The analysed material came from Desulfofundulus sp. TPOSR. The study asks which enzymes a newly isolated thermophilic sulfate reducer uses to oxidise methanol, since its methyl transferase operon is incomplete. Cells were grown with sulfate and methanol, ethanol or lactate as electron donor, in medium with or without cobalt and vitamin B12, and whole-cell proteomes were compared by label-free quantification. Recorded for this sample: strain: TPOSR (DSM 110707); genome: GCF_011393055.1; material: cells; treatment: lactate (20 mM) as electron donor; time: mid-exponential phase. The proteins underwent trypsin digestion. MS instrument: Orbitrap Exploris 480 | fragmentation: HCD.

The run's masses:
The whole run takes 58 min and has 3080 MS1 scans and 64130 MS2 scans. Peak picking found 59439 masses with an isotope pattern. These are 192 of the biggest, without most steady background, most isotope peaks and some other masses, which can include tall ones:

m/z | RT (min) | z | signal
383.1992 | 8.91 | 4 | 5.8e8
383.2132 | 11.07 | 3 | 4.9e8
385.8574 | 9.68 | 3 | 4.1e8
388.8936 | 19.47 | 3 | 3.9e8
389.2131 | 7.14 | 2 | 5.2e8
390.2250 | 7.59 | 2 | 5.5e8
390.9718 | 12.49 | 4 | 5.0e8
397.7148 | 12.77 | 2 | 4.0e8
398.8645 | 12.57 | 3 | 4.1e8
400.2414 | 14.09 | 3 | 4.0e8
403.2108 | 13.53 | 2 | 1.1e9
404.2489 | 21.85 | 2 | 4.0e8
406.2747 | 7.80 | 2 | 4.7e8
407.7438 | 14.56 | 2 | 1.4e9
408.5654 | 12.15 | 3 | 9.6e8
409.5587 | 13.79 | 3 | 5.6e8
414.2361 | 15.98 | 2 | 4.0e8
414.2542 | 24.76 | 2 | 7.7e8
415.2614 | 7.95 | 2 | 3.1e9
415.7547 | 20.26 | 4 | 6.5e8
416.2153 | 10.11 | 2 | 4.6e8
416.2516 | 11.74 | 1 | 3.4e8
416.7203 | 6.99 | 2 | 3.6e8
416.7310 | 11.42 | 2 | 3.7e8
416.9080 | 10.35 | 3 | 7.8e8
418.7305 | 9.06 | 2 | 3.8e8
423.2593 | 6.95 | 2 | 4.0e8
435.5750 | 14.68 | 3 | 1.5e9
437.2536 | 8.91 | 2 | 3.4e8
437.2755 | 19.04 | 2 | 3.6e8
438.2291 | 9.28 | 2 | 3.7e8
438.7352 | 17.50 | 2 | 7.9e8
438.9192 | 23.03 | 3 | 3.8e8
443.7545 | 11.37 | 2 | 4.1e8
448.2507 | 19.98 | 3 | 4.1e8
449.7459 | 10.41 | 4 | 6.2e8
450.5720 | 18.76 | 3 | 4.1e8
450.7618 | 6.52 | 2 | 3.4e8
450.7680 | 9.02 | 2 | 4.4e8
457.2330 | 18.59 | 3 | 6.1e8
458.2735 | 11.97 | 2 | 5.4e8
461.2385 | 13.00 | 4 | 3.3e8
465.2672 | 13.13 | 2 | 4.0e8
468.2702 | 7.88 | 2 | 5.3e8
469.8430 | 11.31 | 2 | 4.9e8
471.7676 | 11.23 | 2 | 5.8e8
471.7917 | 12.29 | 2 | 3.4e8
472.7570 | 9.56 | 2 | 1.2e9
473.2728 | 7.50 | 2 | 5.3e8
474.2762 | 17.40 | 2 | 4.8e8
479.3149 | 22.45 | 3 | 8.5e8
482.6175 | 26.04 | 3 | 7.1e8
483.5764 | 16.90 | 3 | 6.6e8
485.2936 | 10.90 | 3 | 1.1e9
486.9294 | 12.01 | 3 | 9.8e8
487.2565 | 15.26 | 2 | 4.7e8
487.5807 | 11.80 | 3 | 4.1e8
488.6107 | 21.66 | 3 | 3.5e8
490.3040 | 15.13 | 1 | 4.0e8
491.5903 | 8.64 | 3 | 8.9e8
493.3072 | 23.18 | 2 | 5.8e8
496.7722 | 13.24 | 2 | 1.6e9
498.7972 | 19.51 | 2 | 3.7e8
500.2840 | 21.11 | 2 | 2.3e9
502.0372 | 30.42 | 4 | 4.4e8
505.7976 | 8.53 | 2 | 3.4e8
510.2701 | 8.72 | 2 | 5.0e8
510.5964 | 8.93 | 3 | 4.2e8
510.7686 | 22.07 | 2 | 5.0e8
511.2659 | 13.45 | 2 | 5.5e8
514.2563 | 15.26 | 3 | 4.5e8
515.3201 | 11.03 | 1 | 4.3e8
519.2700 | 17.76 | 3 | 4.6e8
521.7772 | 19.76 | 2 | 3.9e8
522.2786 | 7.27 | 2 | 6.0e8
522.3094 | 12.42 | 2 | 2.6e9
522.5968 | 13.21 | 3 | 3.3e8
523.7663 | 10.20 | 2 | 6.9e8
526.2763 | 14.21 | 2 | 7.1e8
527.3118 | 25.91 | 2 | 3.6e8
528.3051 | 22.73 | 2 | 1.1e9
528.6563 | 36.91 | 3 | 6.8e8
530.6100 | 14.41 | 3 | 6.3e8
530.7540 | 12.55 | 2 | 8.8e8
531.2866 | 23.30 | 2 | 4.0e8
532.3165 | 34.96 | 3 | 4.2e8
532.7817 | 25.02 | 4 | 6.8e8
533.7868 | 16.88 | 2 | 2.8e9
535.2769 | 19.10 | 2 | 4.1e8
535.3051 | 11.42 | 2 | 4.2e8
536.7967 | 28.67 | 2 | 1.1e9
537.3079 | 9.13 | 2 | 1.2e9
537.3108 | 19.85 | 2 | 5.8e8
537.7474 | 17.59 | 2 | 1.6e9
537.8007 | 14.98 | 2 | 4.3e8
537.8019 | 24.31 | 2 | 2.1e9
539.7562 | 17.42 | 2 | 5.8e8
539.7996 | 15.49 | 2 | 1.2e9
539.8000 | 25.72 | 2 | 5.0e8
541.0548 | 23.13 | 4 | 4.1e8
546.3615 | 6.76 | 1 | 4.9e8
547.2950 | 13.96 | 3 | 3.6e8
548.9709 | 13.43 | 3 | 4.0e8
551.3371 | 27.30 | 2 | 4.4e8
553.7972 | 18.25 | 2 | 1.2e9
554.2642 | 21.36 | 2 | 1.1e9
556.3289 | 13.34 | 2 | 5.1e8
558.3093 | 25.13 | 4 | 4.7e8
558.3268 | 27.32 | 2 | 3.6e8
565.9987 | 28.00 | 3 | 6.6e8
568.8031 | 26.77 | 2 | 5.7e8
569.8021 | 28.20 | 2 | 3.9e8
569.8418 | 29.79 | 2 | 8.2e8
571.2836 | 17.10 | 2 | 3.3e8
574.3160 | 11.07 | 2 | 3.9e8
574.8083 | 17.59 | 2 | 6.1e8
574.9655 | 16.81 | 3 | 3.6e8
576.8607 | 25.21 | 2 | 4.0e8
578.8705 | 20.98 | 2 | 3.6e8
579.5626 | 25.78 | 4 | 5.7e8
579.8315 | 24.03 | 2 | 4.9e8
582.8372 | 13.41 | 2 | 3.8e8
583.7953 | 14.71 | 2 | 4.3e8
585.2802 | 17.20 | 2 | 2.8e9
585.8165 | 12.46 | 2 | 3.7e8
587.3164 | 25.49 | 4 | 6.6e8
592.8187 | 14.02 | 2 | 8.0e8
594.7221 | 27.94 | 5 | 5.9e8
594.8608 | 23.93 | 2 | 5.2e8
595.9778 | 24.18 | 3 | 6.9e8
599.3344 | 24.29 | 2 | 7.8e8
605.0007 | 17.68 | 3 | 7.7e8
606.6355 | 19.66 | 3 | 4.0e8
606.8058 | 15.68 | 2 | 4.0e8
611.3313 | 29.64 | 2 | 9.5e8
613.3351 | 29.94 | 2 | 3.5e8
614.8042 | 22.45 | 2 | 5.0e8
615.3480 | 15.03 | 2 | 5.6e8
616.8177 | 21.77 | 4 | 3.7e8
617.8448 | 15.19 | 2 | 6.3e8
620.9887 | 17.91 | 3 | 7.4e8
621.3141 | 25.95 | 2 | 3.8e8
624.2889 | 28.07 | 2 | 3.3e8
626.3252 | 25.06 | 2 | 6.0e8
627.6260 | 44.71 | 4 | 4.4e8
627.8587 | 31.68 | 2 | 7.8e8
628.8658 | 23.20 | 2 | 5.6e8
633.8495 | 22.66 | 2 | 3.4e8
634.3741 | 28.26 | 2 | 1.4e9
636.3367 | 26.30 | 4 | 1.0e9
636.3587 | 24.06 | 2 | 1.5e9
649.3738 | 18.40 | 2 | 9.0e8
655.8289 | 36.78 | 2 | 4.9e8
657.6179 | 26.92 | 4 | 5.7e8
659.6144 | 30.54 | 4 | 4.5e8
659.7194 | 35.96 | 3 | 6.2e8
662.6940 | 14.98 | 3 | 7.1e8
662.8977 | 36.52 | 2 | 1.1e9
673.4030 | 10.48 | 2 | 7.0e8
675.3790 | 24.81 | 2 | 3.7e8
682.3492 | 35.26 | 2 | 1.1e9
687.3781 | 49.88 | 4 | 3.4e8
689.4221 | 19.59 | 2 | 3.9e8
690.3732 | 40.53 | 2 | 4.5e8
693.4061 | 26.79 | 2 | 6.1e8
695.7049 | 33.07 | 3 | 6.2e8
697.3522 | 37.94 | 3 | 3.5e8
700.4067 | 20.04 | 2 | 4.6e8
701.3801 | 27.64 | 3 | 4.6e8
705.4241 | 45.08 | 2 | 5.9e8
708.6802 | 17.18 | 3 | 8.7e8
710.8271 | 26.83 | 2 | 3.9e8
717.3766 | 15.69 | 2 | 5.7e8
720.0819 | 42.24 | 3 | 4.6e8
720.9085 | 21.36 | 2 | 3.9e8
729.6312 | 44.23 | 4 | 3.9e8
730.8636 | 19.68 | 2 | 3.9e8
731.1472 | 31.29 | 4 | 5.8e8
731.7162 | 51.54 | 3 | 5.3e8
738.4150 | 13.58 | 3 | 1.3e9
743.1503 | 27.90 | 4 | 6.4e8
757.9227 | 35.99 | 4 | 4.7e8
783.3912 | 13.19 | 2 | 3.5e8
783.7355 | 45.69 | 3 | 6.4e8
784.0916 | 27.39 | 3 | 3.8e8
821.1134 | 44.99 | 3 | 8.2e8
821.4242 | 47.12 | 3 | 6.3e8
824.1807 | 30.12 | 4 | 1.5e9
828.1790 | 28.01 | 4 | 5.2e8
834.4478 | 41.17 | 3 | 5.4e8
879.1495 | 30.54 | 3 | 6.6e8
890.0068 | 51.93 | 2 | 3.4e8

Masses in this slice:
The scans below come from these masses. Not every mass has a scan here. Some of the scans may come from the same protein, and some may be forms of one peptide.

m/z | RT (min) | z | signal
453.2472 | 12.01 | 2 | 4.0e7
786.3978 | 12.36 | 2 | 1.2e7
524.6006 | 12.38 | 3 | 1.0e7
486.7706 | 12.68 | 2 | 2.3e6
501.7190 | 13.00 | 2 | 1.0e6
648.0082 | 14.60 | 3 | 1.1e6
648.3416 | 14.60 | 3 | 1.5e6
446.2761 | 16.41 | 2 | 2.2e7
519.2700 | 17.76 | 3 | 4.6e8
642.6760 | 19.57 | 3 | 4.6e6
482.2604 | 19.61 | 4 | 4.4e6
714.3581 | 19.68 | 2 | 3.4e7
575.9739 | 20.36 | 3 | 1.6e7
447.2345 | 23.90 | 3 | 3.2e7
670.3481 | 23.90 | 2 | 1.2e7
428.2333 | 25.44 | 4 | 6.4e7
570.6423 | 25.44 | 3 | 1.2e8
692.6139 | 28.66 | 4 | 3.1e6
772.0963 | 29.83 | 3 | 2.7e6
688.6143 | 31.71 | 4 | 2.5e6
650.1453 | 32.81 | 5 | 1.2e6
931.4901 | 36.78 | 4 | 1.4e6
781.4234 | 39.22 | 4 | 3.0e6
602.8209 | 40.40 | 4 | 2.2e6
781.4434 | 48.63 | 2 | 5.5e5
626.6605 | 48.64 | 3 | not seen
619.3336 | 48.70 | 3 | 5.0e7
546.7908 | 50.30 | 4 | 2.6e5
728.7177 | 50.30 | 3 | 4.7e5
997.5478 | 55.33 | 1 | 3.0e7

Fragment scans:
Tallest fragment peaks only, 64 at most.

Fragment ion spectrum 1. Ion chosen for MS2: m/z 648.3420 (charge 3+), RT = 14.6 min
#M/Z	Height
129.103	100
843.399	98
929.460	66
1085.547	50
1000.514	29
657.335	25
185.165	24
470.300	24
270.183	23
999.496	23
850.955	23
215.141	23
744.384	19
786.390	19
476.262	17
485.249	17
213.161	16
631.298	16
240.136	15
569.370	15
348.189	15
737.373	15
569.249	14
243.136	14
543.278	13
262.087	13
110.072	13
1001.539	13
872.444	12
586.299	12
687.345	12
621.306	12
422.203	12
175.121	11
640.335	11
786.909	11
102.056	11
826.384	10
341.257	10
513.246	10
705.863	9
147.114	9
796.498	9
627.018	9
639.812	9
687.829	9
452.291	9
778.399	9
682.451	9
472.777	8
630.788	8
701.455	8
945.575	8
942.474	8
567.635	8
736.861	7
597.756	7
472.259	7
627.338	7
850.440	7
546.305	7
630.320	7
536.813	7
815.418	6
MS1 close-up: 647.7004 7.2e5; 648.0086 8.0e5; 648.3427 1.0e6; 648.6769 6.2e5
Match: LEKVVINM[Oxidation]GVGEATHNSK picked at isotope +1
Estimated probability: 0.99
Competing matches: none
From: Large ribosomal subunit protein uL5 (rplE, A0A1M6G908, Desulfofundulus thermosubterraneus)
Assigned peaks: y1-H2O (129.103), y8 (843.399), y6 (657.335), b4 (470.300), y10 (999.496), a2 (215.141), y7 (786.390), y4 (485.249), b5 (569.370), y3 (348.189), b2 (243.136), immonium H (110.072), y5 (586.299), y8++ (422.203), immonium E (102.056), y8-NH3 (826.384), y1 (147.114), b7 (796.498), b4-H2O (452.291), b6 (682.451), y12++ (630.788), y9 (942.474), y14++ (736.861), y16++ (850.440)

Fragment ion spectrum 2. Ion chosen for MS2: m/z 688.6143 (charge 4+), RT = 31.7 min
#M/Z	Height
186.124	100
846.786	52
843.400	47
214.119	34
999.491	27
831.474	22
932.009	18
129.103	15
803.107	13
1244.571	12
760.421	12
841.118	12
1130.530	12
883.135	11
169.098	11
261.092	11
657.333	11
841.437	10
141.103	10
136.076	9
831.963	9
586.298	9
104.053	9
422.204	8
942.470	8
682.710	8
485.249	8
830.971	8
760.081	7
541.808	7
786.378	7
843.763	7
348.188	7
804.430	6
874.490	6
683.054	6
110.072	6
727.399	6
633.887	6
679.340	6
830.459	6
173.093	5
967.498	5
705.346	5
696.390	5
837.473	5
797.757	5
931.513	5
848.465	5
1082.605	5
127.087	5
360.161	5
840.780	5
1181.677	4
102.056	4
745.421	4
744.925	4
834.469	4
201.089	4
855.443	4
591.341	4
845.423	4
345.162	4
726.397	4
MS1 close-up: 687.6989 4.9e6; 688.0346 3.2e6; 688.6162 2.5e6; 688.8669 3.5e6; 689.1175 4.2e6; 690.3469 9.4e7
Match: NVMEVPRLEKVVINMGVGEATHNSK
Estimated probability: 0.99
Competing matches: none
From: Large ribosomal subunit protein uL5 (rplE, A0A1M6G908, Desulfofundulus thermosubterraneus)
Assigned peaks: a2 (186.124), y23+++ (846.786), y8 (843.400), b2 (214.119), y10 (999.491), y1-H2O (129.103), y22+++ (803.107), y12 (1244.571), y21+++ isotope (760.421), y11 (1130.530), internal ME (261.092), y6 (657.333), y5 (586.298), immonium M (104.053), y8++ (422.204), y9 (942.470), y4 (485.249), y21+++ (760.081), y7 (786.378), y3 (348.188), immonium H (110.072), y13++ (679.340), internal AT (173.093), internal VME (360.161), immonium E (102.056), internal EA (201.089), b3 (345.162)

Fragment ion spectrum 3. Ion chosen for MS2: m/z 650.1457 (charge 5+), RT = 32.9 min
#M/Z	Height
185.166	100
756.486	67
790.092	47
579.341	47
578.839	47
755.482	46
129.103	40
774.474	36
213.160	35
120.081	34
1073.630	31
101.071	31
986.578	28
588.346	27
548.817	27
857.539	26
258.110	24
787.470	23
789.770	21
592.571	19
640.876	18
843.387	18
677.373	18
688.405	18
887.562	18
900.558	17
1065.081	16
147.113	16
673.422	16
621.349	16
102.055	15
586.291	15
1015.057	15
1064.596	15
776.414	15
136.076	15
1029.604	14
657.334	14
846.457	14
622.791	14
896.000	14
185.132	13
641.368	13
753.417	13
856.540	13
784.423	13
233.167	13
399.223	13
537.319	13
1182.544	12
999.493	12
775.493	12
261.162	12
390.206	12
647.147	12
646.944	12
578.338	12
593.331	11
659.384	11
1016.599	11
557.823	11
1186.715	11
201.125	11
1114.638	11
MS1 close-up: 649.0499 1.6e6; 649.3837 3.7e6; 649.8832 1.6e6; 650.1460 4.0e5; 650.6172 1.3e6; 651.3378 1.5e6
Relative to scan 2, this peptide measures about 495.26 Da heavier. Shared peaks include that scan's y5, y6, y8 and y10.
Match: FGYKNVMEVPRLEKVVINMGVGEATHNSK
Estimated probability: 0.90
Competing matches: none
From: Large ribosomal subunit protein uL5 (rplE, A0A1M6G908, Desulfofundulus thermosubterraneus)
Assigned peaks: y1-H2O (129.103), immonium F (120.081), y8 (843.387), y1 (147.113), immonium E (102.055), y5 (586.291), immonium Y (136.076), y6 (657.334), b14++ (846.457), y12++ (622.791), b15++ (896.000), y10 (999.493)
Probable second peptide in the scan: LGVEIVTNAVVGK (2+), giving b4 (399.223), y7 (688.405), y8 (787.470), y9 (900.558), y10 (1029.604)

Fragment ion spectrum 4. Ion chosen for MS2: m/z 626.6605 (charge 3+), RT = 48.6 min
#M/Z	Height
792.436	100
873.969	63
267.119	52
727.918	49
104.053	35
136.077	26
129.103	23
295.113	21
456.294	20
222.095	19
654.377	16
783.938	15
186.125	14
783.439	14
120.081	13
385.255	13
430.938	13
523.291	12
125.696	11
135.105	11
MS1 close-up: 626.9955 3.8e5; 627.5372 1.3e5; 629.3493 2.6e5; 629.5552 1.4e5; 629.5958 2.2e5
Match: MYEFIDKLFNVALPR plus a sodium ion in place of a proton (+21.982 Da), site not determined
Estimated probability: 0.40
Competing matches: none
From: Large ribosomal subunit protein uL5 (rplE, A0A1M6G908, Desulfofundulus thermosubterraneus), if the peptide is right
Assigned peaks: y13++ (792.436), y14++ (873.969), a2 (267.119), y12++ (727.918), immonium M (104.053), immonium Y (136.077), b2 (295.113), y4 (456.294), y11++ (654.377), y13-NH3++ (783.938), y13-H2O++ (783.439), immonium F (120.081), y3 (385.255)

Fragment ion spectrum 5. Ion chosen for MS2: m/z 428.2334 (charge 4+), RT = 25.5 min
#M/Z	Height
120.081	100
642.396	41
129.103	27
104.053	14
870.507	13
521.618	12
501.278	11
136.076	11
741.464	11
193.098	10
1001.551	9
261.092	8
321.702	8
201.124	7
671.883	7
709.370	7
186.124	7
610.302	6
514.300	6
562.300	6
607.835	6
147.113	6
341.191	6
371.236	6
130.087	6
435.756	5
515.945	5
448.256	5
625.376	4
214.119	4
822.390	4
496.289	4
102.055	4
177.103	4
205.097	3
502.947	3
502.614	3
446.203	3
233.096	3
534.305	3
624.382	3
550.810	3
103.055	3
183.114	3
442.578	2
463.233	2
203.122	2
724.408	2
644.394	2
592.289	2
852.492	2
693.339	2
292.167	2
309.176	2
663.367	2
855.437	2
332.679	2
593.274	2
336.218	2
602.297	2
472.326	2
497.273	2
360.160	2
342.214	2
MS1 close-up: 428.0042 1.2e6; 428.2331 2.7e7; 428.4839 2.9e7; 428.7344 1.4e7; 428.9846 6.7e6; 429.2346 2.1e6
Match: FGYKNVMEVPRLEK
Estimated probability: 0.99
Competing matches: none
From: Large ribosomal subunit protein uL5 (rplE, A0A1M6G908, Desulfofundulus thermosubterraneus)
Assigned peaks: immonium F (120.081), y5 (642.396), y1-H2O (129.103), immonium M (104.053), y7 (870.507), y13+++ (521.618), y8++ (501.278), immonium Y (136.076), y6 (741.464), y8 (1001.551), internal ME (261.092), y5++ (321.702), y11++ (671.883), b6 (709.370), internal NV-CO (186.124), b5 (610.302), y10++ (607.835), y1 (147.113), y6++ (371.236), y1-NH3 (130.087), y7++ (435.756), y11+++ (448.256), internal NV (214.119), internal PRLE (496.289), immonium E (102.055), a2 (177.103), b2 (205.097), y12+++ isotope (502.947), y12+++ (502.614), internal ME-CO (233.096), y5-H2O (624.382), y9++ (550.810), internal GYKN (463.233), b5-H2O (592.289), y7-H2O (852.492), internal YK (292.167), y11-NH3++ (663.367), b5-NH3 (593.274), internal VME (360.160), internal KNV (342.214)

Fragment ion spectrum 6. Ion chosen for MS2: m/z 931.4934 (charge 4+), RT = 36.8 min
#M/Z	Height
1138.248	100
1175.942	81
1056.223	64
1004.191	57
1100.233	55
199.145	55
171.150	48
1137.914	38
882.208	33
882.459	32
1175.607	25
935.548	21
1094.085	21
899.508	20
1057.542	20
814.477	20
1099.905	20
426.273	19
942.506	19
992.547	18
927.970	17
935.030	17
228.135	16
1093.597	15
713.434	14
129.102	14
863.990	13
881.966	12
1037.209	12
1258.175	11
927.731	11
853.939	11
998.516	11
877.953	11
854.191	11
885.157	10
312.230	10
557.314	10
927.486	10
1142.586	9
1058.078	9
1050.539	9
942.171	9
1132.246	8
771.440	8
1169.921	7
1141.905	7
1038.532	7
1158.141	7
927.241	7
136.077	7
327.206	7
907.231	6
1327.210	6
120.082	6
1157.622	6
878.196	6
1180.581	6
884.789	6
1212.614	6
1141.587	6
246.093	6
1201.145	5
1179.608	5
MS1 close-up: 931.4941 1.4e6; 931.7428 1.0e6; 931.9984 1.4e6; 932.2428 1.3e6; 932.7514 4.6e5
Match: VVINMGVGEATHNSKAMDAAVSDLATITGQRPVITR
Estimated probability: 0.99
Competing matches: none
From: Large ribosomal subunit protein uL5 (rplE, A0A1M6G908, Desulfofundulus thermosubterraneus)
Assigned peaks: y33+++ isotope (1138.248), y34+++ isotope (1175.942), y31+++ (1056.223), y29+++ (1004.191), y32+++ isotope (1100.233), b2 (199.145), a2 (171.150), y33+++ (1137.914), y34+++ (1175.607), y17++ (899.508), y32+++ (1099.905), b4 (426.273), y27+++ isotope (942.506), y19++ (992.547), y18++ (935.030), internal IN (228.135), y21++ (1093.597), y13++ (713.434), y16++ (863.990), y30+++ (1037.209), y24++ (1258.175), prec-NH3++++ 2nd isotope (927.731), b3 (312.230), b5 (557.314), prec-NH3++++ isotope (927.486), y20++ (1058.078), y27+++ (942.171), prec-NH3++++ (927.241), internal VIN (327.206), y22++ (1157.622), y25+++ (884.789), internal NM (246.093), y23++ (1201.145)

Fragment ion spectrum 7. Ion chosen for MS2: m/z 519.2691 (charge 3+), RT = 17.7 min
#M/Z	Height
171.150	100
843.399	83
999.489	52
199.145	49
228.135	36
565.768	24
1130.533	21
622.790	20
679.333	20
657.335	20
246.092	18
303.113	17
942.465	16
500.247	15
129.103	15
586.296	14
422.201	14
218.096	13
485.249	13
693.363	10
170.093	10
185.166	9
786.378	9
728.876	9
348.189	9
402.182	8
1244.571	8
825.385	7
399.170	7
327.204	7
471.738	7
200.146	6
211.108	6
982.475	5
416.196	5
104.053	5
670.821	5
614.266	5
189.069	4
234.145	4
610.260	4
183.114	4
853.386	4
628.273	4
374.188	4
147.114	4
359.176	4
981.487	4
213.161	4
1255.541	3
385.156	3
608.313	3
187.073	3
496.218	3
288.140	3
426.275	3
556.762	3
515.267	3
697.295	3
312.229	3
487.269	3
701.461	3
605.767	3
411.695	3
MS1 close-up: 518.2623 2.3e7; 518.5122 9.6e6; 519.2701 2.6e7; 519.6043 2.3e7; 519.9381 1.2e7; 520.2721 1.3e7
Against scan 2, this peptide measures about 1195.64 Da lighter. Shared peaks include that scan's y7, y8, y8++, y9, y10, y11, y12 and y13++.
Match: VVINMGVGEATHNSK
Estimated probability: 0.99
Competing matches: none
From: Large ribosomal subunit protein uL5 (rplE, A0A1M6G908, Desulfofundulus thermosubterraneus)
Assigned peaks: a2 (171.150), y8 (843.399), y10 (999.489), b2 (199.145), internal IN (228.135), y11++ (565.768), y11 (1130.533), y12++ (622.790), y13++ (679.333), y6 (657.335), internal NM (246.092), internal NMG (303.113), y9 (942.465), y10++ (500.247), y1-H2O (129.103), y5 (586.296), y8++ (422.201), internal NM-CO (218.096), y4 (485.249), internal VI-CO (185.166), y7 (786.378), y3 (348.189), internal NMGV (402.182), y12 (1244.571), y8-H2O (825.385), internal VIN (327.204), y9++ (471.738), internal INMG (416.196), immonium M (104.053), y13-NH3++ (670.821), internal MG (189.069), y2 (234.145), y1 (147.114), internal INM (359.176), y10-H2O (981.487), internal VI (213.161), internal GE (187.073), internal MGV (288.140), b4 (426.275), y11-H2O++ (556.762), b3 (312.229)

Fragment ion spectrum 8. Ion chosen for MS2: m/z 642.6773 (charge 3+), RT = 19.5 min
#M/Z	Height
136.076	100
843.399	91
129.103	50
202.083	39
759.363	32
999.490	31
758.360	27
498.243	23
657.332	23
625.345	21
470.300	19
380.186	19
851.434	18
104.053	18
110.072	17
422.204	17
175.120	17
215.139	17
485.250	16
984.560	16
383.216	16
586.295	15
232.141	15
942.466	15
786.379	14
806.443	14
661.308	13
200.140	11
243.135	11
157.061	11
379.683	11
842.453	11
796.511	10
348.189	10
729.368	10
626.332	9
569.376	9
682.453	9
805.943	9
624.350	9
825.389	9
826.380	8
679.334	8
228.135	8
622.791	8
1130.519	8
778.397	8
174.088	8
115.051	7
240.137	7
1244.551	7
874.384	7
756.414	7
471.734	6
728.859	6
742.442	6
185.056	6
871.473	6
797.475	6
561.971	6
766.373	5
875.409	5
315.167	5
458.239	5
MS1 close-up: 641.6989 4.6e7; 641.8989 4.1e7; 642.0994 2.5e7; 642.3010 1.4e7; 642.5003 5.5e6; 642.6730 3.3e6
Relative to scan 7, the neutral mass is about 370.22 Da heavier. The peaks in common include that scan's y8, y8++, y9, y9++, y10, y11, y12++ and y13++. Shifted by that mass: scan 7's b2 to 569.376 (b5 here), b3 to 682.453 (b6 here).
Match: LEKVVINMGVGEATHNSK
Estimated probability: 0.99
Competing matches: none
From: Large ribosomal subunit protein uL5 (rplE, A0A1M6G908, Desulfofundulus thermosubterraneus)
Assigned peaks: y8 (843.399), y1-H2O (129.103), y10 (999.490), y6 (657.332), b4 (470.300), immonium M (104.053), immonium H (110.072), y8++ (422.204), a2 (215.139), y4 (485.250), b9 (984.560), y5 (586.295), y9 (942.466), y7 (786.379), internal IN-CO (200.140), b2 (243.135), y16++ (842.453), y3 (348.189), b5 (569.376), b6 (682.453), y8-H2O (825.389), y8-NH3 (826.380), y13++ (679.334), internal IN (228.135), y12++ (622.791), y11 (1130.519), y15++ (778.397), y9++ (471.734), y14++ (728.859), y16+++ (561.971)
Probable second peptide in the scan: SNLGLTHHM[Oxidation]FGRDHAGVGTYYDPYDAHR (5+), giving y1 (175.120), b2 (202.083), b3 (315.167), y3 (383.216), y4 (498.243), y5 (661.308), y6 (758.360)

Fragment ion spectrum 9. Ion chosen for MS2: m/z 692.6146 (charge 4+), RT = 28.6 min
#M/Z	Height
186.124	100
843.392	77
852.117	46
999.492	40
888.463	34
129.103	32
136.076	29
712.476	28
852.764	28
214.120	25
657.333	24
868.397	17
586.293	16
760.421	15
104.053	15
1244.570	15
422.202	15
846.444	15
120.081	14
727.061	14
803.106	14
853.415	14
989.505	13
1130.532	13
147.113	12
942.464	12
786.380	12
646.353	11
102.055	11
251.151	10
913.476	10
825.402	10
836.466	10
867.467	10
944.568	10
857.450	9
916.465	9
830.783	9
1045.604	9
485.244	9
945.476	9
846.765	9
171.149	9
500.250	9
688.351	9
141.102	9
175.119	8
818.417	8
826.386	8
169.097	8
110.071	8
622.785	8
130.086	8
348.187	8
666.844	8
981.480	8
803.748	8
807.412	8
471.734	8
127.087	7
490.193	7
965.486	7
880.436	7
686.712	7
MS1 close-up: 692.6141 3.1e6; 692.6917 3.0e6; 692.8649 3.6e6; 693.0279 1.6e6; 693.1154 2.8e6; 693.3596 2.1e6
Relative to scan 2, the neutral mass is about 16.00 Da heavier. Shared peaks include that scan's y7, y8, y8++, y9, y10, y11, y12 and y22+++. Moved by the same mass, divided by the ion's charge: that scan's y23+++ to 852.117.
Match: NVM[Oxidation]EVPRLEKVVINMGVGEATHNSK
Estimated probability: 0.99
Competing matches: none
From: Large ribosomal subunit protein uL5 (rplE, A0A1M6G908, Desulfofundulus thermosubterraneus)
Assigned peaks: a2 (186.124), y8 (843.392), y23+++ (852.117), y10 (999.492), y1-H2O (129.103), b2 (214.120), y6 (657.333), y5 (586.293), immonium M (104.053), y12 (1244.570), y8++ (422.202), y20+++ (727.061), y22+++ (803.106), y11 (1130.532), y1 (147.113), y9 (942.464), y7 (786.380), immonium E (102.055), b16++ (913.476), b7-NH3 (825.402), y4 (485.244), y10++ (500.250), prec-NH3++++ (688.351), immonium H (110.071), y12++ (622.785), y1-NH3 (130.086), y3 (348.187), y10-H2O (981.480), b22+++ (807.412), y9++ (471.734), b4 (490.193)

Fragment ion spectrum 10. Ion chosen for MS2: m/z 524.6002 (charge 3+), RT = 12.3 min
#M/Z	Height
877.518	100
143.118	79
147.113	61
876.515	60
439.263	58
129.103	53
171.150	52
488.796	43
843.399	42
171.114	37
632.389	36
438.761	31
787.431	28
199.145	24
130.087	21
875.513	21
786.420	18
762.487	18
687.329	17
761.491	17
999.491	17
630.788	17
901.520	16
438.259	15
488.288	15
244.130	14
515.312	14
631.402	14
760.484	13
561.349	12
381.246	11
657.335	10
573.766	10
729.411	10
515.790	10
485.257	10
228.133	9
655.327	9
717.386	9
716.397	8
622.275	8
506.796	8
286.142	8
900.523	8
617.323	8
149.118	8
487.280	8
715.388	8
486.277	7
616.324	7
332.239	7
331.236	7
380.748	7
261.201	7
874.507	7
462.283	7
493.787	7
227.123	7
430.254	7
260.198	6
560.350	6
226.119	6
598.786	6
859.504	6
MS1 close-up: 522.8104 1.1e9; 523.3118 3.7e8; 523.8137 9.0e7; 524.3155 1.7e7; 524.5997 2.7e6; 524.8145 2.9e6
Relative to scan 7, this peptide measures about 15.99 Da heavier. Shared peaks include scan 7's b2, y1, y6, y8 and y10. Moved by the same mass, divided by the ion's charge: scan 7's y11++ to 573.766, y12++ to 630.788, y13++ to 687.329.
Match: VVINM[Oxidation]GVGEATHNSK
Estimated probability: 0.99
Competing matches: none
From: Large ribosomal subunit protein uL5 (rplE, A0A1M6G908, Desulfofundulus thermosubterraneus)
Assigned peaks: y1 (147.113), y1-H2O (129.103), a2 (171.150), y8 (843.399), b2 (199.145), y1-NH3 (130.087), b8 (786.420), y13++ (687.329), y10 (999.491), y12++ (630.788), y6 (657.335), y11++ (573.766), y13-CH4SO++ (655.327), y12-NH3++ (622.275), internal VGE (286.142), y12-CH4SO++ (598.786)

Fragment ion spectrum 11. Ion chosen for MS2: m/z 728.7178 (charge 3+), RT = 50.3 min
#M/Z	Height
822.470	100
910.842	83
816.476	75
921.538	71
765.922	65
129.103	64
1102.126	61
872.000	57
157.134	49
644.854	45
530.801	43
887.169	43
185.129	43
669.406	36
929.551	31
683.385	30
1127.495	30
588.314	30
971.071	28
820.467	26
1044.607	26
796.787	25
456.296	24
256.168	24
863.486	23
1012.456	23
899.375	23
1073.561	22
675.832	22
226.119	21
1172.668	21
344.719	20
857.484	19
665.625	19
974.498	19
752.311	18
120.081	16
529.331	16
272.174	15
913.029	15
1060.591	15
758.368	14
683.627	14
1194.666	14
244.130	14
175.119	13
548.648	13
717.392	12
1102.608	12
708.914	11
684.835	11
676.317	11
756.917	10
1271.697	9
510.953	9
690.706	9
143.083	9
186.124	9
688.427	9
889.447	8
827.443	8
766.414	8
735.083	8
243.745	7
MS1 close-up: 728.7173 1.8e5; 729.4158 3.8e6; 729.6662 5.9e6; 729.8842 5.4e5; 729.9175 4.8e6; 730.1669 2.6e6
Match: GDRMYEFIDKLFNVALPR
Estimated probability: 0.99
Competing matches: none
From: Large ribosomal subunit protein uL5 (rplE, A0A1M6G908, Desulfofundulus thermosubterraneus)
Assigned peaks: y7 (816.476), y6 (669.406), y8 (929.551), b9 (1127.495), y4 (456.296), b8 (1012.456), b7 (899.375), b11-H2O++ (675.832), y10 (1172.668), b6 (752.311), immonium F (120.081), y9++ (529.331), y2 (272.174), b12++ (758.368), y1 (175.119), b11++ (684.835), b11-NH3++ (676.317)

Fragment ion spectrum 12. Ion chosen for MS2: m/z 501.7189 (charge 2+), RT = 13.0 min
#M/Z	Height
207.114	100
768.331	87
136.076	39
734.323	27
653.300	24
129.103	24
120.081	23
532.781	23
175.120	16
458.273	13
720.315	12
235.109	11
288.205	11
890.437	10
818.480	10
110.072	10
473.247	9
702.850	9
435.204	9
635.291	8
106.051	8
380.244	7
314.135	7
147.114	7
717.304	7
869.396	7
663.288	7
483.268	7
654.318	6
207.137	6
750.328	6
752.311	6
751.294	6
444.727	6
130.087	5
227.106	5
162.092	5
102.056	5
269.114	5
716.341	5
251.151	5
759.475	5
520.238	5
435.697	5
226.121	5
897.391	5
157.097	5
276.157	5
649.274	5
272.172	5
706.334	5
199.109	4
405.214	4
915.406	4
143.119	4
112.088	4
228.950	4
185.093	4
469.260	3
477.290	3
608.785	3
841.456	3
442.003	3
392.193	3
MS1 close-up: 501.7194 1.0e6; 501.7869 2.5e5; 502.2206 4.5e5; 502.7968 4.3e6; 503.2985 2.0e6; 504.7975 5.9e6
Match: SFDGRGNYS
Estimated probability: 0.98
Competing matches: none
From: Large ribosomal subunit protein uL5 (rplE, A0A1M6G908, Desulfofundulus thermosubterraneus)
Assigned peaks: a2 (207.114), y7 (768.331), immonium Y (136.076), b7 (734.323), y6 (653.300), immonium F (120.081), b2 (235.109), y6-H2O (635.291), y1 (106.051), b7-NH3 (717.304), a8 (869.396), y7-H2O (750.328), y7-NH3 (751.294), y2 (269.114), b8 (897.391), a7 (706.334), y8 (915.406), immonium R-NH3 (112.088)

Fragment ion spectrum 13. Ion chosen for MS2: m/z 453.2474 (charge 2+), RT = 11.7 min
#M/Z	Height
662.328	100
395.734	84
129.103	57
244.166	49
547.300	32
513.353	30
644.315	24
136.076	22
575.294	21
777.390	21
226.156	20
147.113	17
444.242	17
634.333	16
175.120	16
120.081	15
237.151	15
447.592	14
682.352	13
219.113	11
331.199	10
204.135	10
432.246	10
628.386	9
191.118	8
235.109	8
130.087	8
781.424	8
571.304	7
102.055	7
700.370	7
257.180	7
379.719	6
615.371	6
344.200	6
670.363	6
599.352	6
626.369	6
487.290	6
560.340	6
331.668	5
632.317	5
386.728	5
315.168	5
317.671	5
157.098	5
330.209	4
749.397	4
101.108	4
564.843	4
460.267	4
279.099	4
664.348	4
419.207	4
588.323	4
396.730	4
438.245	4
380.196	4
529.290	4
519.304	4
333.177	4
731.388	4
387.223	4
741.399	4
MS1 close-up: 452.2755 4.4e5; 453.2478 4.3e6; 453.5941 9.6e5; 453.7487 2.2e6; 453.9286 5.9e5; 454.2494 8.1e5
Match: DFRGVSPK
Estimated probability: 0.98
Competing matches: none
From: Large ribosomal subunit protein uL5 (rplE, A0A1M6G908, Desulfofundulus thermosubterraneus)
Assigned peaks: b6 (662.328), y7++ (395.734), y1-H2O (129.103), y2 (244.166), a5 (547.300), b6-H2O (644.315), b5 (575.294), y2-H2O (226.156), y1 (147.113), prec-H2O++ (444.242), a6 (634.333), immonium F (120.081), y3 (331.199), a2 (235.109), y1-NH3 (130.087), y6-NH3 (626.369), y5 (487.290), b6++ (331.668), y7-H2O++ (386.728), internal GV (157.098), immonium K (101.108), internal FRGV (460.267), b3 (419.207), b7++ (380.196), y7-NH3++ (387.223)
Probable second peptide in the scan: ETIRAEVKVEGK (3+), giving y2 (204.135), y3 (333.177), y4 (432.246), y5 (560.340), b6 (700.370)

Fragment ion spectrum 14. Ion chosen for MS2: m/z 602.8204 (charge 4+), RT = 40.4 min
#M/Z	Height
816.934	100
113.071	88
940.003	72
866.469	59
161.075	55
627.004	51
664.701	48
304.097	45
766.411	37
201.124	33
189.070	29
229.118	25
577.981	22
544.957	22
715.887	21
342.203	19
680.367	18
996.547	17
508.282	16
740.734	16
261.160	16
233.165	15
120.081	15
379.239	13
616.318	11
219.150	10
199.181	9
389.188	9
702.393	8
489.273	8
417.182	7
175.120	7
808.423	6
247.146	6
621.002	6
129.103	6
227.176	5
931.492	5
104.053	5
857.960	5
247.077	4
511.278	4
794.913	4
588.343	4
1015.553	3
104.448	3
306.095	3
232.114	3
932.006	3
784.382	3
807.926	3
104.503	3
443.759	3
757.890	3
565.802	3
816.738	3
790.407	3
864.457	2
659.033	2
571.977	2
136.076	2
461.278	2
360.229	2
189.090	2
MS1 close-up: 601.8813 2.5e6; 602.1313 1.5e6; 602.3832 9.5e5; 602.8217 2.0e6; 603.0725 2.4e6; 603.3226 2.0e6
Match: GMDIIFVTTAKTDEEARELLR
Estimated probability: 0.99
Competing matches: none
From: Large ribosomal subunit protein uL5 (rplE, A0A1M6G908, Desulfofundulus thermosubterraneus)
Assigned peaks: y14++ (816.934), y16++ (940.003), y15++ (866.469), a2 (161.075), y16+++ (627.004), y17+++ (664.701), b3 (304.097), y13++ (766.411), internal VT (201.124), b2 (189.070), internal DI (229.118), y15+++ (577.981), y14+++ (544.957), y12++ (715.887), internal DII (342.203), y11++ (680.367), y17++ (996.547), y8++ (508.282), y19+++ (740.734), internal IF (261.160), internal IF-CO (233.165), immonium F (120.081), y6++ (379.239), y10++ (616.318), internal FV-CO (219.150), internal II-CO (199.181), a4 (389.188), y18+++ (702.393), internal DIIF (489.273), b4 (417.182), y1 (175.120), y14-NH3++ (808.423), internal FV (247.146), internal II (227.176), y16-NH3++ (931.492), immonium M (104.053), y15-NH3++ (857.960), internal MD (247.077), y13+++ (511.278), y8 (1015.553), y14-H2O++ (807.926), y7++ (443.759), y13-NH3++ (757.890), internal IFVT (461.278), internal IFV (360.229)

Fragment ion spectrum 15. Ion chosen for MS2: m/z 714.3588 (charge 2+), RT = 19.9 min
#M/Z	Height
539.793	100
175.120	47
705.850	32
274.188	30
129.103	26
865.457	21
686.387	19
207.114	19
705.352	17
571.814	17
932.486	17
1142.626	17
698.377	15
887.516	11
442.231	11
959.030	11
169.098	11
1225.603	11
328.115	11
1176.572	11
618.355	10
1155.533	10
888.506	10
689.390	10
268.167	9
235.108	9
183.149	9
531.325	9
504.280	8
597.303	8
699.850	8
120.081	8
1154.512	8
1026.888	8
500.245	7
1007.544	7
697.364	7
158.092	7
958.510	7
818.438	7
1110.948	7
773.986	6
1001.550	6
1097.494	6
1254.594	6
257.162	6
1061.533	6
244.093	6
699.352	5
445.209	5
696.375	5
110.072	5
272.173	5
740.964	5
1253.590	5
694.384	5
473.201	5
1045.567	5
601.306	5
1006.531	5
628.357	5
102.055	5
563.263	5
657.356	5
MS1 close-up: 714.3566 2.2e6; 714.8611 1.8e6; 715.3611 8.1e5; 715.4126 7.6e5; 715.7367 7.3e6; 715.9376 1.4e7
Against scan 12, this peptide measures about 425.28 Da heavier. The peaks in common include scan 12's b2. Shifted by that mass: that scan's y1 to 531.325 (y5 here), y2 to 694.384 (y6 here).
Match: SFDGRGNYSLGVR
Estimated probability: 0.99
Competing matches: none
From: Large ribosomal subunit protein uL5 (rplE, A0A1M6G908, Desulfofundulus thermosubterraneus)
Assigned peaks: y10++ (539.793), y1 (175.120), prec-NH3++ (705.850), y2 (274.188), y8 (865.457), a2 (207.114), prec-H2O++ (705.352), a12 (1225.603), y11-NH3 (1176.572), b2 (235.108), y5 (531.325), y11++ (597.303), immonium F (120.081), b11 (1154.512), y1-NH3 (158.092), b10 (1097.494), b12 isotope (1254.594), y2-NH3 (257.162), y10-NH3 (1061.533), b12 (1253.590), y6 (694.384), b5 (563.263)

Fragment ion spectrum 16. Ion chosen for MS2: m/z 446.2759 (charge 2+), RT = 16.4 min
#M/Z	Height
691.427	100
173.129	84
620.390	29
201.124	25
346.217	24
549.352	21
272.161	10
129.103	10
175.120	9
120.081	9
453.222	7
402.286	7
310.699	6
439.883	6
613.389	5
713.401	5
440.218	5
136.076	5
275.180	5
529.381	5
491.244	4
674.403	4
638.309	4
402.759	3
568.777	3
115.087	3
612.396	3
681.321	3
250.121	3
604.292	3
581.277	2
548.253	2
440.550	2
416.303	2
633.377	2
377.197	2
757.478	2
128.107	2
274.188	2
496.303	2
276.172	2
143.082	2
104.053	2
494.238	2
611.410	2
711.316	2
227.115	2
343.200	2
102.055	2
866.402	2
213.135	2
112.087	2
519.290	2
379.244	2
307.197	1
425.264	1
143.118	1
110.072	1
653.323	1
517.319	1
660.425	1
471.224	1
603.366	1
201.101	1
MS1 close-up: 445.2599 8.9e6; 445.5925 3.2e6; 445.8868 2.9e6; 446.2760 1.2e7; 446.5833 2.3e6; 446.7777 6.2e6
Match: SIAAFKVR
Estimated probability: 0.99
Competing matches: none
From: Large ribosomal subunit protein uL5 (rplE, A0A1M6G908, Desulfofundulus thermosubterraneus)
Assigned peaks: y6 (691.427), a2 (173.129), y5 (620.390), b2 (201.124), y6++ (346.217), y4 (549.352), b3 (272.161), y1 (175.120), immonium F (120.081), y3 (402.286), y5++ (310.699), y4++ (275.180), y6-NH3 (674.403), y7++ (402.759), internal AA-CO (115.087), y2 (274.188), internal FK (276.172), internal AA (143.082), b4 (343.200), immonium R-NH3 (112.087), y5-NH3 (603.366)

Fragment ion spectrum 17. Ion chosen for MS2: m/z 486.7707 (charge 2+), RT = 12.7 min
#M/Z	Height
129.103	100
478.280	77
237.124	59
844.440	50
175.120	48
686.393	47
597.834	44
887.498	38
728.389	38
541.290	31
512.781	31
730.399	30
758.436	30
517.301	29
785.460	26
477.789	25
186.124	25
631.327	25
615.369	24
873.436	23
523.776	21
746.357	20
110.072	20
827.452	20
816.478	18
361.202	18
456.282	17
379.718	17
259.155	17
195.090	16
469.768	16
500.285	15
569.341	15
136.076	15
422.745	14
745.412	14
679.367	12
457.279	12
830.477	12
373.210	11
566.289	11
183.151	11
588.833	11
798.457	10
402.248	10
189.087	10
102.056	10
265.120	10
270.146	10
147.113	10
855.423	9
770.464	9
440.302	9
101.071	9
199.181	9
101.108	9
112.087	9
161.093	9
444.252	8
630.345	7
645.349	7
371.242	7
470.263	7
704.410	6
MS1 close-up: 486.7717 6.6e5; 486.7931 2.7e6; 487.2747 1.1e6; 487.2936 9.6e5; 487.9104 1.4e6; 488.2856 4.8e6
Match: KNVMEVPR
Estimated probability: 0.90
Competing matches: none
From: Large ribosomal subunit protein uL5 (rplE, A0A1M6G908, Desulfofundulus thermosubterraneus)
Assigned peaks: y7 (844.440), y1 (175.120), y6 (730.399), y5 (631.327), y4 (500.285), immonium E (102.056), a1 (101.108), immonium R-NH3 (112.087), y3 (371.242)

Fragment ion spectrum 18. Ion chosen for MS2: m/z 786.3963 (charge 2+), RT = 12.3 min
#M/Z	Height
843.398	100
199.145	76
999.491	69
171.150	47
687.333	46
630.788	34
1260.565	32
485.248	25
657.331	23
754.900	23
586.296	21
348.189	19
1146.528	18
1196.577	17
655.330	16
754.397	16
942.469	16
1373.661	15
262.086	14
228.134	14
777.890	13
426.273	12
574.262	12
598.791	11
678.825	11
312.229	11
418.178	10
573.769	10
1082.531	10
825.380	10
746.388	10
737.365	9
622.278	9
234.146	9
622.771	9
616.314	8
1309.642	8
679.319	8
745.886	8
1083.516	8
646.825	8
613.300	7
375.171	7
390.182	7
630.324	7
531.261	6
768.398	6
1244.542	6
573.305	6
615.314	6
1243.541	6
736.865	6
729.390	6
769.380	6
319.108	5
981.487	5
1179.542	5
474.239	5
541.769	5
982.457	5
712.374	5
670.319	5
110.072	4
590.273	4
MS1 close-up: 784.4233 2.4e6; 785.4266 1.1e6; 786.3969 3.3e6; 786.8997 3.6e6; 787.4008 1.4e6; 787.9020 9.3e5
The same neutral mass as scan 10, at another charge and at about the same time. The peaks in common include that scan's b2, y6, y8, y10, y11++, y12++ and y13++.
Match: VVINM[Oxidation]GVGEATHNSK
Estimated probability: 0.99
Competing matches: none
From: Large ribosomal subunit protein uL5 (rplE, A0A1M6G908, Desulfofundulus thermosubterraneus)
Assigned peaks: y8 (843.398), b2 (199.145), y10 (999.491), a2 (171.150), y13++ (687.333), y12++ (630.788), y12 (1260.565), y4 (485.248), y6 (657.331), prec-CH4SO++ isotope (754.900), y5 (586.296), y3 (348.189), y11 (1146.528), y12-CH4SO (1196.577), y13-CH4SO++ (655.330), prec-CH4SO++ (754.397), y9 (942.469), y13 (1373.661), internal NM[Oxidation] (262.086), internal IN (228.134), prec-NH3++ (777.890), b4 (426.273), y12-CH4SO++ (598.791), b3 (312.229), internal NM[Oxidation]GV (418.178), y11++ (573.769), y11-CH4SO (1082.531), y14++ isotope (737.365), y12-NH3++ (622.278), y2 (234.146), b6-NH3 (613.300), internal INM[Oxidation] (375.171), b6 (630.324), y12-NH3 isotope (1244.542), b5 (573.305), y12-NH3 (1243.541), y14++ (736.865), internal NM[Oxidation]G (319.108), y10-H2O (981.487), internal VINM[Oxidation] (474.239), y11-CH4SO++ (541.769), y10-NH3 (982.457), b7-NH3 (712.374), immonium H (110.072)

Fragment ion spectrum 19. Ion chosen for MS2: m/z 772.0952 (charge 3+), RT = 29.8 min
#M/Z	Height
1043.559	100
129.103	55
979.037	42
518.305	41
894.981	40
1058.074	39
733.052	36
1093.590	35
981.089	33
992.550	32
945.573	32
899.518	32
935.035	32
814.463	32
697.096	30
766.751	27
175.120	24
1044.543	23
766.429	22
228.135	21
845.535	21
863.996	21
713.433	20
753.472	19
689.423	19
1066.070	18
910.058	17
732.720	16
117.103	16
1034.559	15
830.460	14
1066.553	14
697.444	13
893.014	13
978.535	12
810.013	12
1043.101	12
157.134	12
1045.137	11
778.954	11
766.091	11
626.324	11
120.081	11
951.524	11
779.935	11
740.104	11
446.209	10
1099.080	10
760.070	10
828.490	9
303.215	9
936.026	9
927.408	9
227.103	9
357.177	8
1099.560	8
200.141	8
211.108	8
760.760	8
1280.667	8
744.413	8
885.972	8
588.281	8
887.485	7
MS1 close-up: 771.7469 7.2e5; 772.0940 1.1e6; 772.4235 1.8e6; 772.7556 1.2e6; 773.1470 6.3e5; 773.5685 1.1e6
Compared with scan 6, this peptide measures about 1408.68 Da lighter. Recurring here: scan 6's y13++, y16++, y17++, y18++, y19++, y20++ and y21++.
Match: KAMDAAVSDLATITGQRPVITR
Estimated probability: 0.90
Competing matches: none
From: Large ribosomal subunit protein uL5 (rplE, A0A1M6G908, Desulfofundulus thermosubterraneus)
Assigned peaks: y20++ (1058.074), y21++ (1093.590), y19++ (992.550), y17++ (899.518), y18++ (935.035), y15++ (814.463), y1 (175.120), prec-H2O+++ isotope (766.429), y16++ (863.996), y13++ (713.433), prec-H2O+++ (766.091), b4 (446.209), internal DAAV (357.177), b2 (200.141), b6 (588.281)

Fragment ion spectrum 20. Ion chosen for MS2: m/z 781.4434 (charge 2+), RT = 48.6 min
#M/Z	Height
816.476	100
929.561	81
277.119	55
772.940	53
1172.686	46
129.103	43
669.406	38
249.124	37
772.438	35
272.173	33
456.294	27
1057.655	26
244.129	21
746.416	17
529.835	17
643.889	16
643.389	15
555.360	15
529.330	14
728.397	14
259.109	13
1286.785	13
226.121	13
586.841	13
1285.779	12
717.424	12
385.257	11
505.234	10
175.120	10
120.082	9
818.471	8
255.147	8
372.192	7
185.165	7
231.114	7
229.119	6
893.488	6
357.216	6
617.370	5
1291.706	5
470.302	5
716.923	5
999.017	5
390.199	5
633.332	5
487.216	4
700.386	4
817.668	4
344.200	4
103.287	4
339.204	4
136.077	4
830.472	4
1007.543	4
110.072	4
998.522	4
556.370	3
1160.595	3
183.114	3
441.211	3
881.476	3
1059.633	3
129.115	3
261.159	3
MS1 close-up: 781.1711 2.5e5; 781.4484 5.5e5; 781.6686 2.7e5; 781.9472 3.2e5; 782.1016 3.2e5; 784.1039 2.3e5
Compared with scan 11, this peptide measures about 622.26 Da lighter. Recurring here: scan 11's y1, y2, y4, y6, y7, y8, y9++ and y10. Shifted by that mass: scan 11's b7 to 277.119 (b2 here), b8 to 390.199 (b3 here), b9 to 505.234 (b4 here).
Match: EFIDKLFNVALPR
Estimated probability: 0.99
Competing matches: none
From: Large ribosomal subunit protein uL5 (rplE, A0A1M6G908, Desulfofundulus thermosubterraneus)
Assigned peaks: y7 (816.476), y8 (929.561), b2 (277.119), prec-NH3++ (772.940), y10 (1172.686), y6 (669.406), a2 (249.124), prec-H2O++ (772.438), y2 (272.173), y4 (456.294), y9 (1057.655), internal DK (244.129), b6 (746.416), y9++ isotope (529.835), y11++ isotope (643.889), y11++ (643.389), y5 (555.360), y9++ (529.330), b6-H2O (728.397), b2-H2O (259.109), y11 isotope (1286.785), y10++ (586.841), y11 (1285.779), y3 (385.257), b4 (505.234), y1 (175.120), immonium F (120.082), y2-NH3 (255.147), b3-H2O (372.192), internal ID (229.119), b7 (893.488), internal IDK (357.216), internal IDKL (470.302), y12++ (716.923), b3 (390.199), b5 (633.332), b4-H2O (487.216), b10-NH3 (1160.595), immonium R (129.115), internal FI (261.159)

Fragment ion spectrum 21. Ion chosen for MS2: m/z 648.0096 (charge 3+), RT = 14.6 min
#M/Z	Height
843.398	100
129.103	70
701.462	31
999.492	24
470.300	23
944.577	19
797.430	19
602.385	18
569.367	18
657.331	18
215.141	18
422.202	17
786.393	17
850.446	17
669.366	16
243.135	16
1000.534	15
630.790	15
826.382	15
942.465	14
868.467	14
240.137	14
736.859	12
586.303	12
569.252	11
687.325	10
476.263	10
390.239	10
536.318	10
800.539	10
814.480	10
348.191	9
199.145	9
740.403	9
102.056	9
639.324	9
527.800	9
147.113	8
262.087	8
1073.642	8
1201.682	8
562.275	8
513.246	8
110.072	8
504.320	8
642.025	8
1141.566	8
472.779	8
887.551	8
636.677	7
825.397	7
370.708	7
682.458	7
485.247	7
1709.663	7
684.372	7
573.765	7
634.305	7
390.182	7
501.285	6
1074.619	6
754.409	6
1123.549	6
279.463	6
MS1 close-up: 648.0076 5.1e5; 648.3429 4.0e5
Compared with scan 8, this peptide measures about 16.00 Da heavier. Shared peaks include that scan's y3, y4, y5, y6, y8, y8++, y9 and y10. Moved by the same mass, divided by the ion's charge: that scan's y12++ to 630.790, y13++ to 687.325, y14++ to 736.859, y15++ to 786.393, y16++ to 850.446.
Match: LEKVVINM[Oxidation]GVGEATHNSK
Estimated probability: 0.99
Competing matches: none
From: Large ribosomal subunit protein uL5 (rplE, A0A1M6G908, Desulfofundulus thermosubterraneus)
Assigned peaks: y8 (843.398), y1-H2O (129.103), y10 (999.492), b4 (470.300), b5 (569.367), y6 (657.331), a2 (215.141), y8++ (422.202), y15++ (786.393), y16++ (850.446), b2 (243.135), b9 (1000.534), y12++ (630.790), y8-NH3 (826.382), y9 (942.465), y14++ (736.859), y5 (586.303), y13++ (687.325), b7-NH3++ (390.239), y3 (348.191), internal VV (199.145), immonium E (102.056), y6-H2O (639.324), y1 (147.113), internal NM[Oxidation] (262.087), immonium H (110.072), y8-H2O (825.397), b6 (682.458), y4 (485.247), y11++ (573.765)

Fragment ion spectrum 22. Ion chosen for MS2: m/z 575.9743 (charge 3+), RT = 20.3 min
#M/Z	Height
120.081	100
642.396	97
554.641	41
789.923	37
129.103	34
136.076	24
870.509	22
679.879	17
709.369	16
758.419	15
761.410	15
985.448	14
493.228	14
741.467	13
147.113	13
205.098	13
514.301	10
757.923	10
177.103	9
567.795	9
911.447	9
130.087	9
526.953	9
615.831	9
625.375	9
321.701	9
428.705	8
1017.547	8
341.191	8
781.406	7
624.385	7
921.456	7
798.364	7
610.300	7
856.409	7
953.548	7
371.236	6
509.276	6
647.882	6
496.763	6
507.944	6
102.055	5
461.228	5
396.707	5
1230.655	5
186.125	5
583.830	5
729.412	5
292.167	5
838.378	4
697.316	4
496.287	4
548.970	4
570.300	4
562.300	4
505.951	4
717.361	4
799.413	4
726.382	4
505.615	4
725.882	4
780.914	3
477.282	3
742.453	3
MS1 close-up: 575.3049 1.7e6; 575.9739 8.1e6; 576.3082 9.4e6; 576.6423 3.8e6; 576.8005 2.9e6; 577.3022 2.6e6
Against scan 5, the neutral mass is about 16.00 Da heavier. The peaks in common include scan 5's b5, b6, y1, y5, y5++, y6, y6++ and y7. Shifted by that mass, divided by the ion's charge: that scan's y8 to 1017.547, y8++ to 509.276, y10++ to 615.831, y11++ to 679.879, y12+++ to 507.944.
Match: FGYKNVM[Oxidation]EVPRLEK
Estimated probability: 0.99
Competing matches: none
From: Large ribosomal subunit protein uL5 (rplE, A0A1M6G908, Desulfofundulus thermosubterraneus)
Assigned peaks: immonium F (120.081), y5 (642.396), prec-CH4SO+++ (554.641), y13++ (789.923), y1-H2O (129.103), immonium Y (136.076), y7 (870.509), y11++ (679.879), b6 (709.369), y13-CH4SO++ isotope (758.419), y12++ (761.410), b8 (985.448), b8++ (493.228), y6 (741.467), y1 (147.113), b2 (205.098), y13-CH4SO++ (757.923), a2 (177.103), y1-NH3 (130.087), y13+++ (526.953), y10++ (615.831), y5-NH3 (625.375), y5++ (321.701), b7++ (428.705), y8 (1017.547), y5-H2O (624.385), b8-CH4SO (921.456), b5 (610.300), b7 (856.409), y8-CH4SO (953.548), y6++ (371.236), y8++ (509.276), y11-CH4SO++ (647.882), y12+++ (507.944), immonium E (102.055), y10 (1230.655), y10-CH4SO++ (583.830), y12-CH4SO++ (729.412), internal YK (292.167), internal PRLE (496.287), prec-NH3+++ (570.300), b12++ isotope (726.382), b12++ (725.882), y13-H2O++ (780.914)

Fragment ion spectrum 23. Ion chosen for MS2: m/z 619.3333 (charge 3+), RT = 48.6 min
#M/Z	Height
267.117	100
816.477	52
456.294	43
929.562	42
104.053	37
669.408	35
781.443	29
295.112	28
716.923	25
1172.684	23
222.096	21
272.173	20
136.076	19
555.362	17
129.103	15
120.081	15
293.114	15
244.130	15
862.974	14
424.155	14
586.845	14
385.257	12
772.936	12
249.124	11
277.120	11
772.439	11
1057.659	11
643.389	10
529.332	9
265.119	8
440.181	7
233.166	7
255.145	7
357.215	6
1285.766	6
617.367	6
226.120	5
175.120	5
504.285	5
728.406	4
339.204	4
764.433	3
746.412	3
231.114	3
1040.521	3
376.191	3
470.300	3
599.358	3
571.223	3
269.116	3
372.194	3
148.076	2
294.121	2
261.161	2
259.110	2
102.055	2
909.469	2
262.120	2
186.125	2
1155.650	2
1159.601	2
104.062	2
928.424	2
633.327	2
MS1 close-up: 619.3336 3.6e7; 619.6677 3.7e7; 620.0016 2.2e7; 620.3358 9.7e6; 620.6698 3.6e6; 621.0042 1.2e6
Against scan 20, this peptide measures about 294.11 Da heavier. The peaks in common include that scan's y8, y9, y9++, y10, y10++, y11, y11++ and y12++. Moved by the same mass: scan 20's b2 to 571.223 (b4 here), b6 to 1040.521 (b8 here).
Match: MYEFIDKLFNVALPR
Estimated probability: 0.99
Competing matches: none
From: Large ribosomal subunit protein uL5 (rplE, A0A1M6G908, Desulfofundulus thermosubterraneus)
Assigned peaks: a2 (267.117), y7 (816.477), y4 (456.294), y8 (929.562), immonium M (104.053), y6 (669.408), y13++ (781.443), b2 (295.112), y12++ (716.923), y10 (1172.684), y2 (272.173), immonium Y (136.076), y5 (555.362), immonium F (120.081), internal YE (293.114), internal DK (244.130), y14++ (862.974), b3 (424.155), y10++ (586.845), y3 (385.257), y13-NH3++ (772.936), internal EF-CO (249.124), internal EF (277.120), y13-H2O++ (772.439), y9 (1057.659), y11++ (643.389), y9++ (529.332), internal YE-CO (265.119), internal YEF (440.181), internal FI-CO (233.166), y2-NH3 (255.145), internal IDK (357.215), y11 (1285.766), y1 (175.120), internal FIDK (504.285), b8 (1040.521), internal FID (376.191), internal IDKL (470.300), b4 (571.223), internal FI (261.161), internal EF-H2O (259.110), immonium E (102.055), internal FN (262.120), y10-NH3 (1155.650)

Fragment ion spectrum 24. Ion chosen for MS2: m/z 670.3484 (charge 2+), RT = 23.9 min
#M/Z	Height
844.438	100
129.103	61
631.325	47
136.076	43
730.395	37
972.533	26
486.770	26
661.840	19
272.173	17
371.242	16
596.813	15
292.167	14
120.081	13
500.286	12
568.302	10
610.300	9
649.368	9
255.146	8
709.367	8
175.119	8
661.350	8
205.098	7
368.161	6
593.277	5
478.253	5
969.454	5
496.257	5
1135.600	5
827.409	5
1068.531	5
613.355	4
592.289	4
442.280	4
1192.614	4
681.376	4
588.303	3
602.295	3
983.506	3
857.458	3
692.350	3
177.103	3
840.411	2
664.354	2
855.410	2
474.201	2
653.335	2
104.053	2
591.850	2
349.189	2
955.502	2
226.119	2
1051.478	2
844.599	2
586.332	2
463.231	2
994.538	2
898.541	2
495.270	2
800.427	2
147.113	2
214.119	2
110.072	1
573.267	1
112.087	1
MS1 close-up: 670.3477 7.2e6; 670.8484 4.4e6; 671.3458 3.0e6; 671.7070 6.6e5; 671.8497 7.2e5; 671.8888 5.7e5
Against scan 17, the neutral mass is about 367.16 Da heavier. Recurring here: that scan's y1, y3, y4, y5, y6 and y7.
Match: FGYKNVMEVPR
Estimated probability: 0.99
Competing matches: none
From: Large ribosomal subunit protein uL5 (rplE, A0A1M6G908, Desulfofundulus thermosubterraneus)
Assigned peaks: y7 (844.438), y5 (631.325), immonium Y (136.076), y6 (730.395), y8 (972.533), y8++ (486.770), prec-NH3++ (661.840), y2 (272.173), y3 (371.242), y10++ (596.813), internal YK (292.167), immonium F (120.081), y4 (500.286), y9++ (568.302), b5 (610.300), y2-NH3 (255.146), b6 (709.367), y1 (175.119), b2 (205.098), b3 (368.161), b5-NH3 (593.277), b8 (969.454), b4 (496.257), y9 (1135.600), y7-NH3 (827.409), b9 (1068.531), b5-H2O (592.289), y10 (1192.614), a6 (681.376), y10-NH3++ (588.303), b6-NH3 (692.350), a2 (177.103), b7 (840.411), internal NVME (474.201), immonium M (104.053), internal GYK (349.189), y8-NH3 (955.502), internal GYKN (463.231), internal NV (214.119), immonium R-NH3 (112.087)

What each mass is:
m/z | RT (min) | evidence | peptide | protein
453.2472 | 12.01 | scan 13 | DFRGVSPK | rplE
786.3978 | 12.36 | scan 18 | VVINM[Oxidation]GVGEATHNSK | rplE
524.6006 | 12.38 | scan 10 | VVINM[Oxidation]GVGEATHNSK | rplE
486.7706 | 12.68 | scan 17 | KNVMEVPR | rplE
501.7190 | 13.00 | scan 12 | SFDGRGNYS | rplE
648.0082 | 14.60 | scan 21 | LEKVVINM[Oxidation]GVGEATHNSK | rplE
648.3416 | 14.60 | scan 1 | LEKVVINM[Oxidation]GVGEATHNSK picked at isotope +1 | rplE
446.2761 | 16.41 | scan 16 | SIAAFKVR | rplE
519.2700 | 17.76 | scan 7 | VVINMGVGEATHNSK | rplE
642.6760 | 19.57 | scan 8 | LEKVVINMGVGEATHNSK | rplE
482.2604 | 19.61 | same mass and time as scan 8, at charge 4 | LEKVVINMGVGEATHNSK | rplE
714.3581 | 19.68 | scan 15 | SFDGRGNYSLGVR | rplE
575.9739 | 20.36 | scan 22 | FGYKNVM[Oxidation]EVPRLEK | rplE
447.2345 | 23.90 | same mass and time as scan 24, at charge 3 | FGYKNVMEVPR | rplE
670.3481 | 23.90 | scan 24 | FGYKNVMEVPR | rplE
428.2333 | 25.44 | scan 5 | FGYKNVMEVPRLEK | rplE
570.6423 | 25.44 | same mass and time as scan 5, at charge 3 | FGYKNVMEVPRLEK | rplE
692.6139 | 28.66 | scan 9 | NVM[Oxidation]EVPRLEKVVINMGVGEATHNSK | rplE
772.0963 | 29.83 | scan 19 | KAMDAAVSDLATITGQRPVITR | rplE
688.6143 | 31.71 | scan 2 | NVMEVPRLEKVVINMGVGEATHNSK | rplE
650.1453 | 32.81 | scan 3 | FGYKNVMEVPRLEKVVINMGVGEATHNSK | rplE
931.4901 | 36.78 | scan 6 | VVINMGVGEATHNSKAMDAAVSDLATITGQRPVITR | rplE
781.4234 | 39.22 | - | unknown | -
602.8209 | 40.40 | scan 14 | GMDIIFVTTAKTDEEARELLR | rplE
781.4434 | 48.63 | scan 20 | EFIDKLFNVALPR | rplE
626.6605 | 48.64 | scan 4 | MYEFIDKLFNVALPR, carrying a sodium ion in place of a proton (+21.982 Da) at an undetermined site (only a guess) | rplE, if the peptide is right
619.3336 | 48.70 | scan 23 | MYEFIDKLFNVALPR | rplE
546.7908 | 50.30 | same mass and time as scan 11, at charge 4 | GDRMYEFIDKLFNVALPR | rplE
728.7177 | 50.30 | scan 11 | GDRMYEFIDKLFNVALPR | rplE
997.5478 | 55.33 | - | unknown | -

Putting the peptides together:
- Scans 1, 2, 3, 5, 6, 7, 8, 9, 10, 11, 12, 13, 14, 15, 16, 17, 18, 19, 20, 21, 22, 23 and 24: 17 peptides of Large ribosomal subunit protein uL5 (rplE, A0A1M6G908, Desulfofundulus thermosubterraneus). These scans cover residues 20-69, 73-80, 93-110, 113-133 and 151-171 of its 180 residues. Scan 4 may belong here too.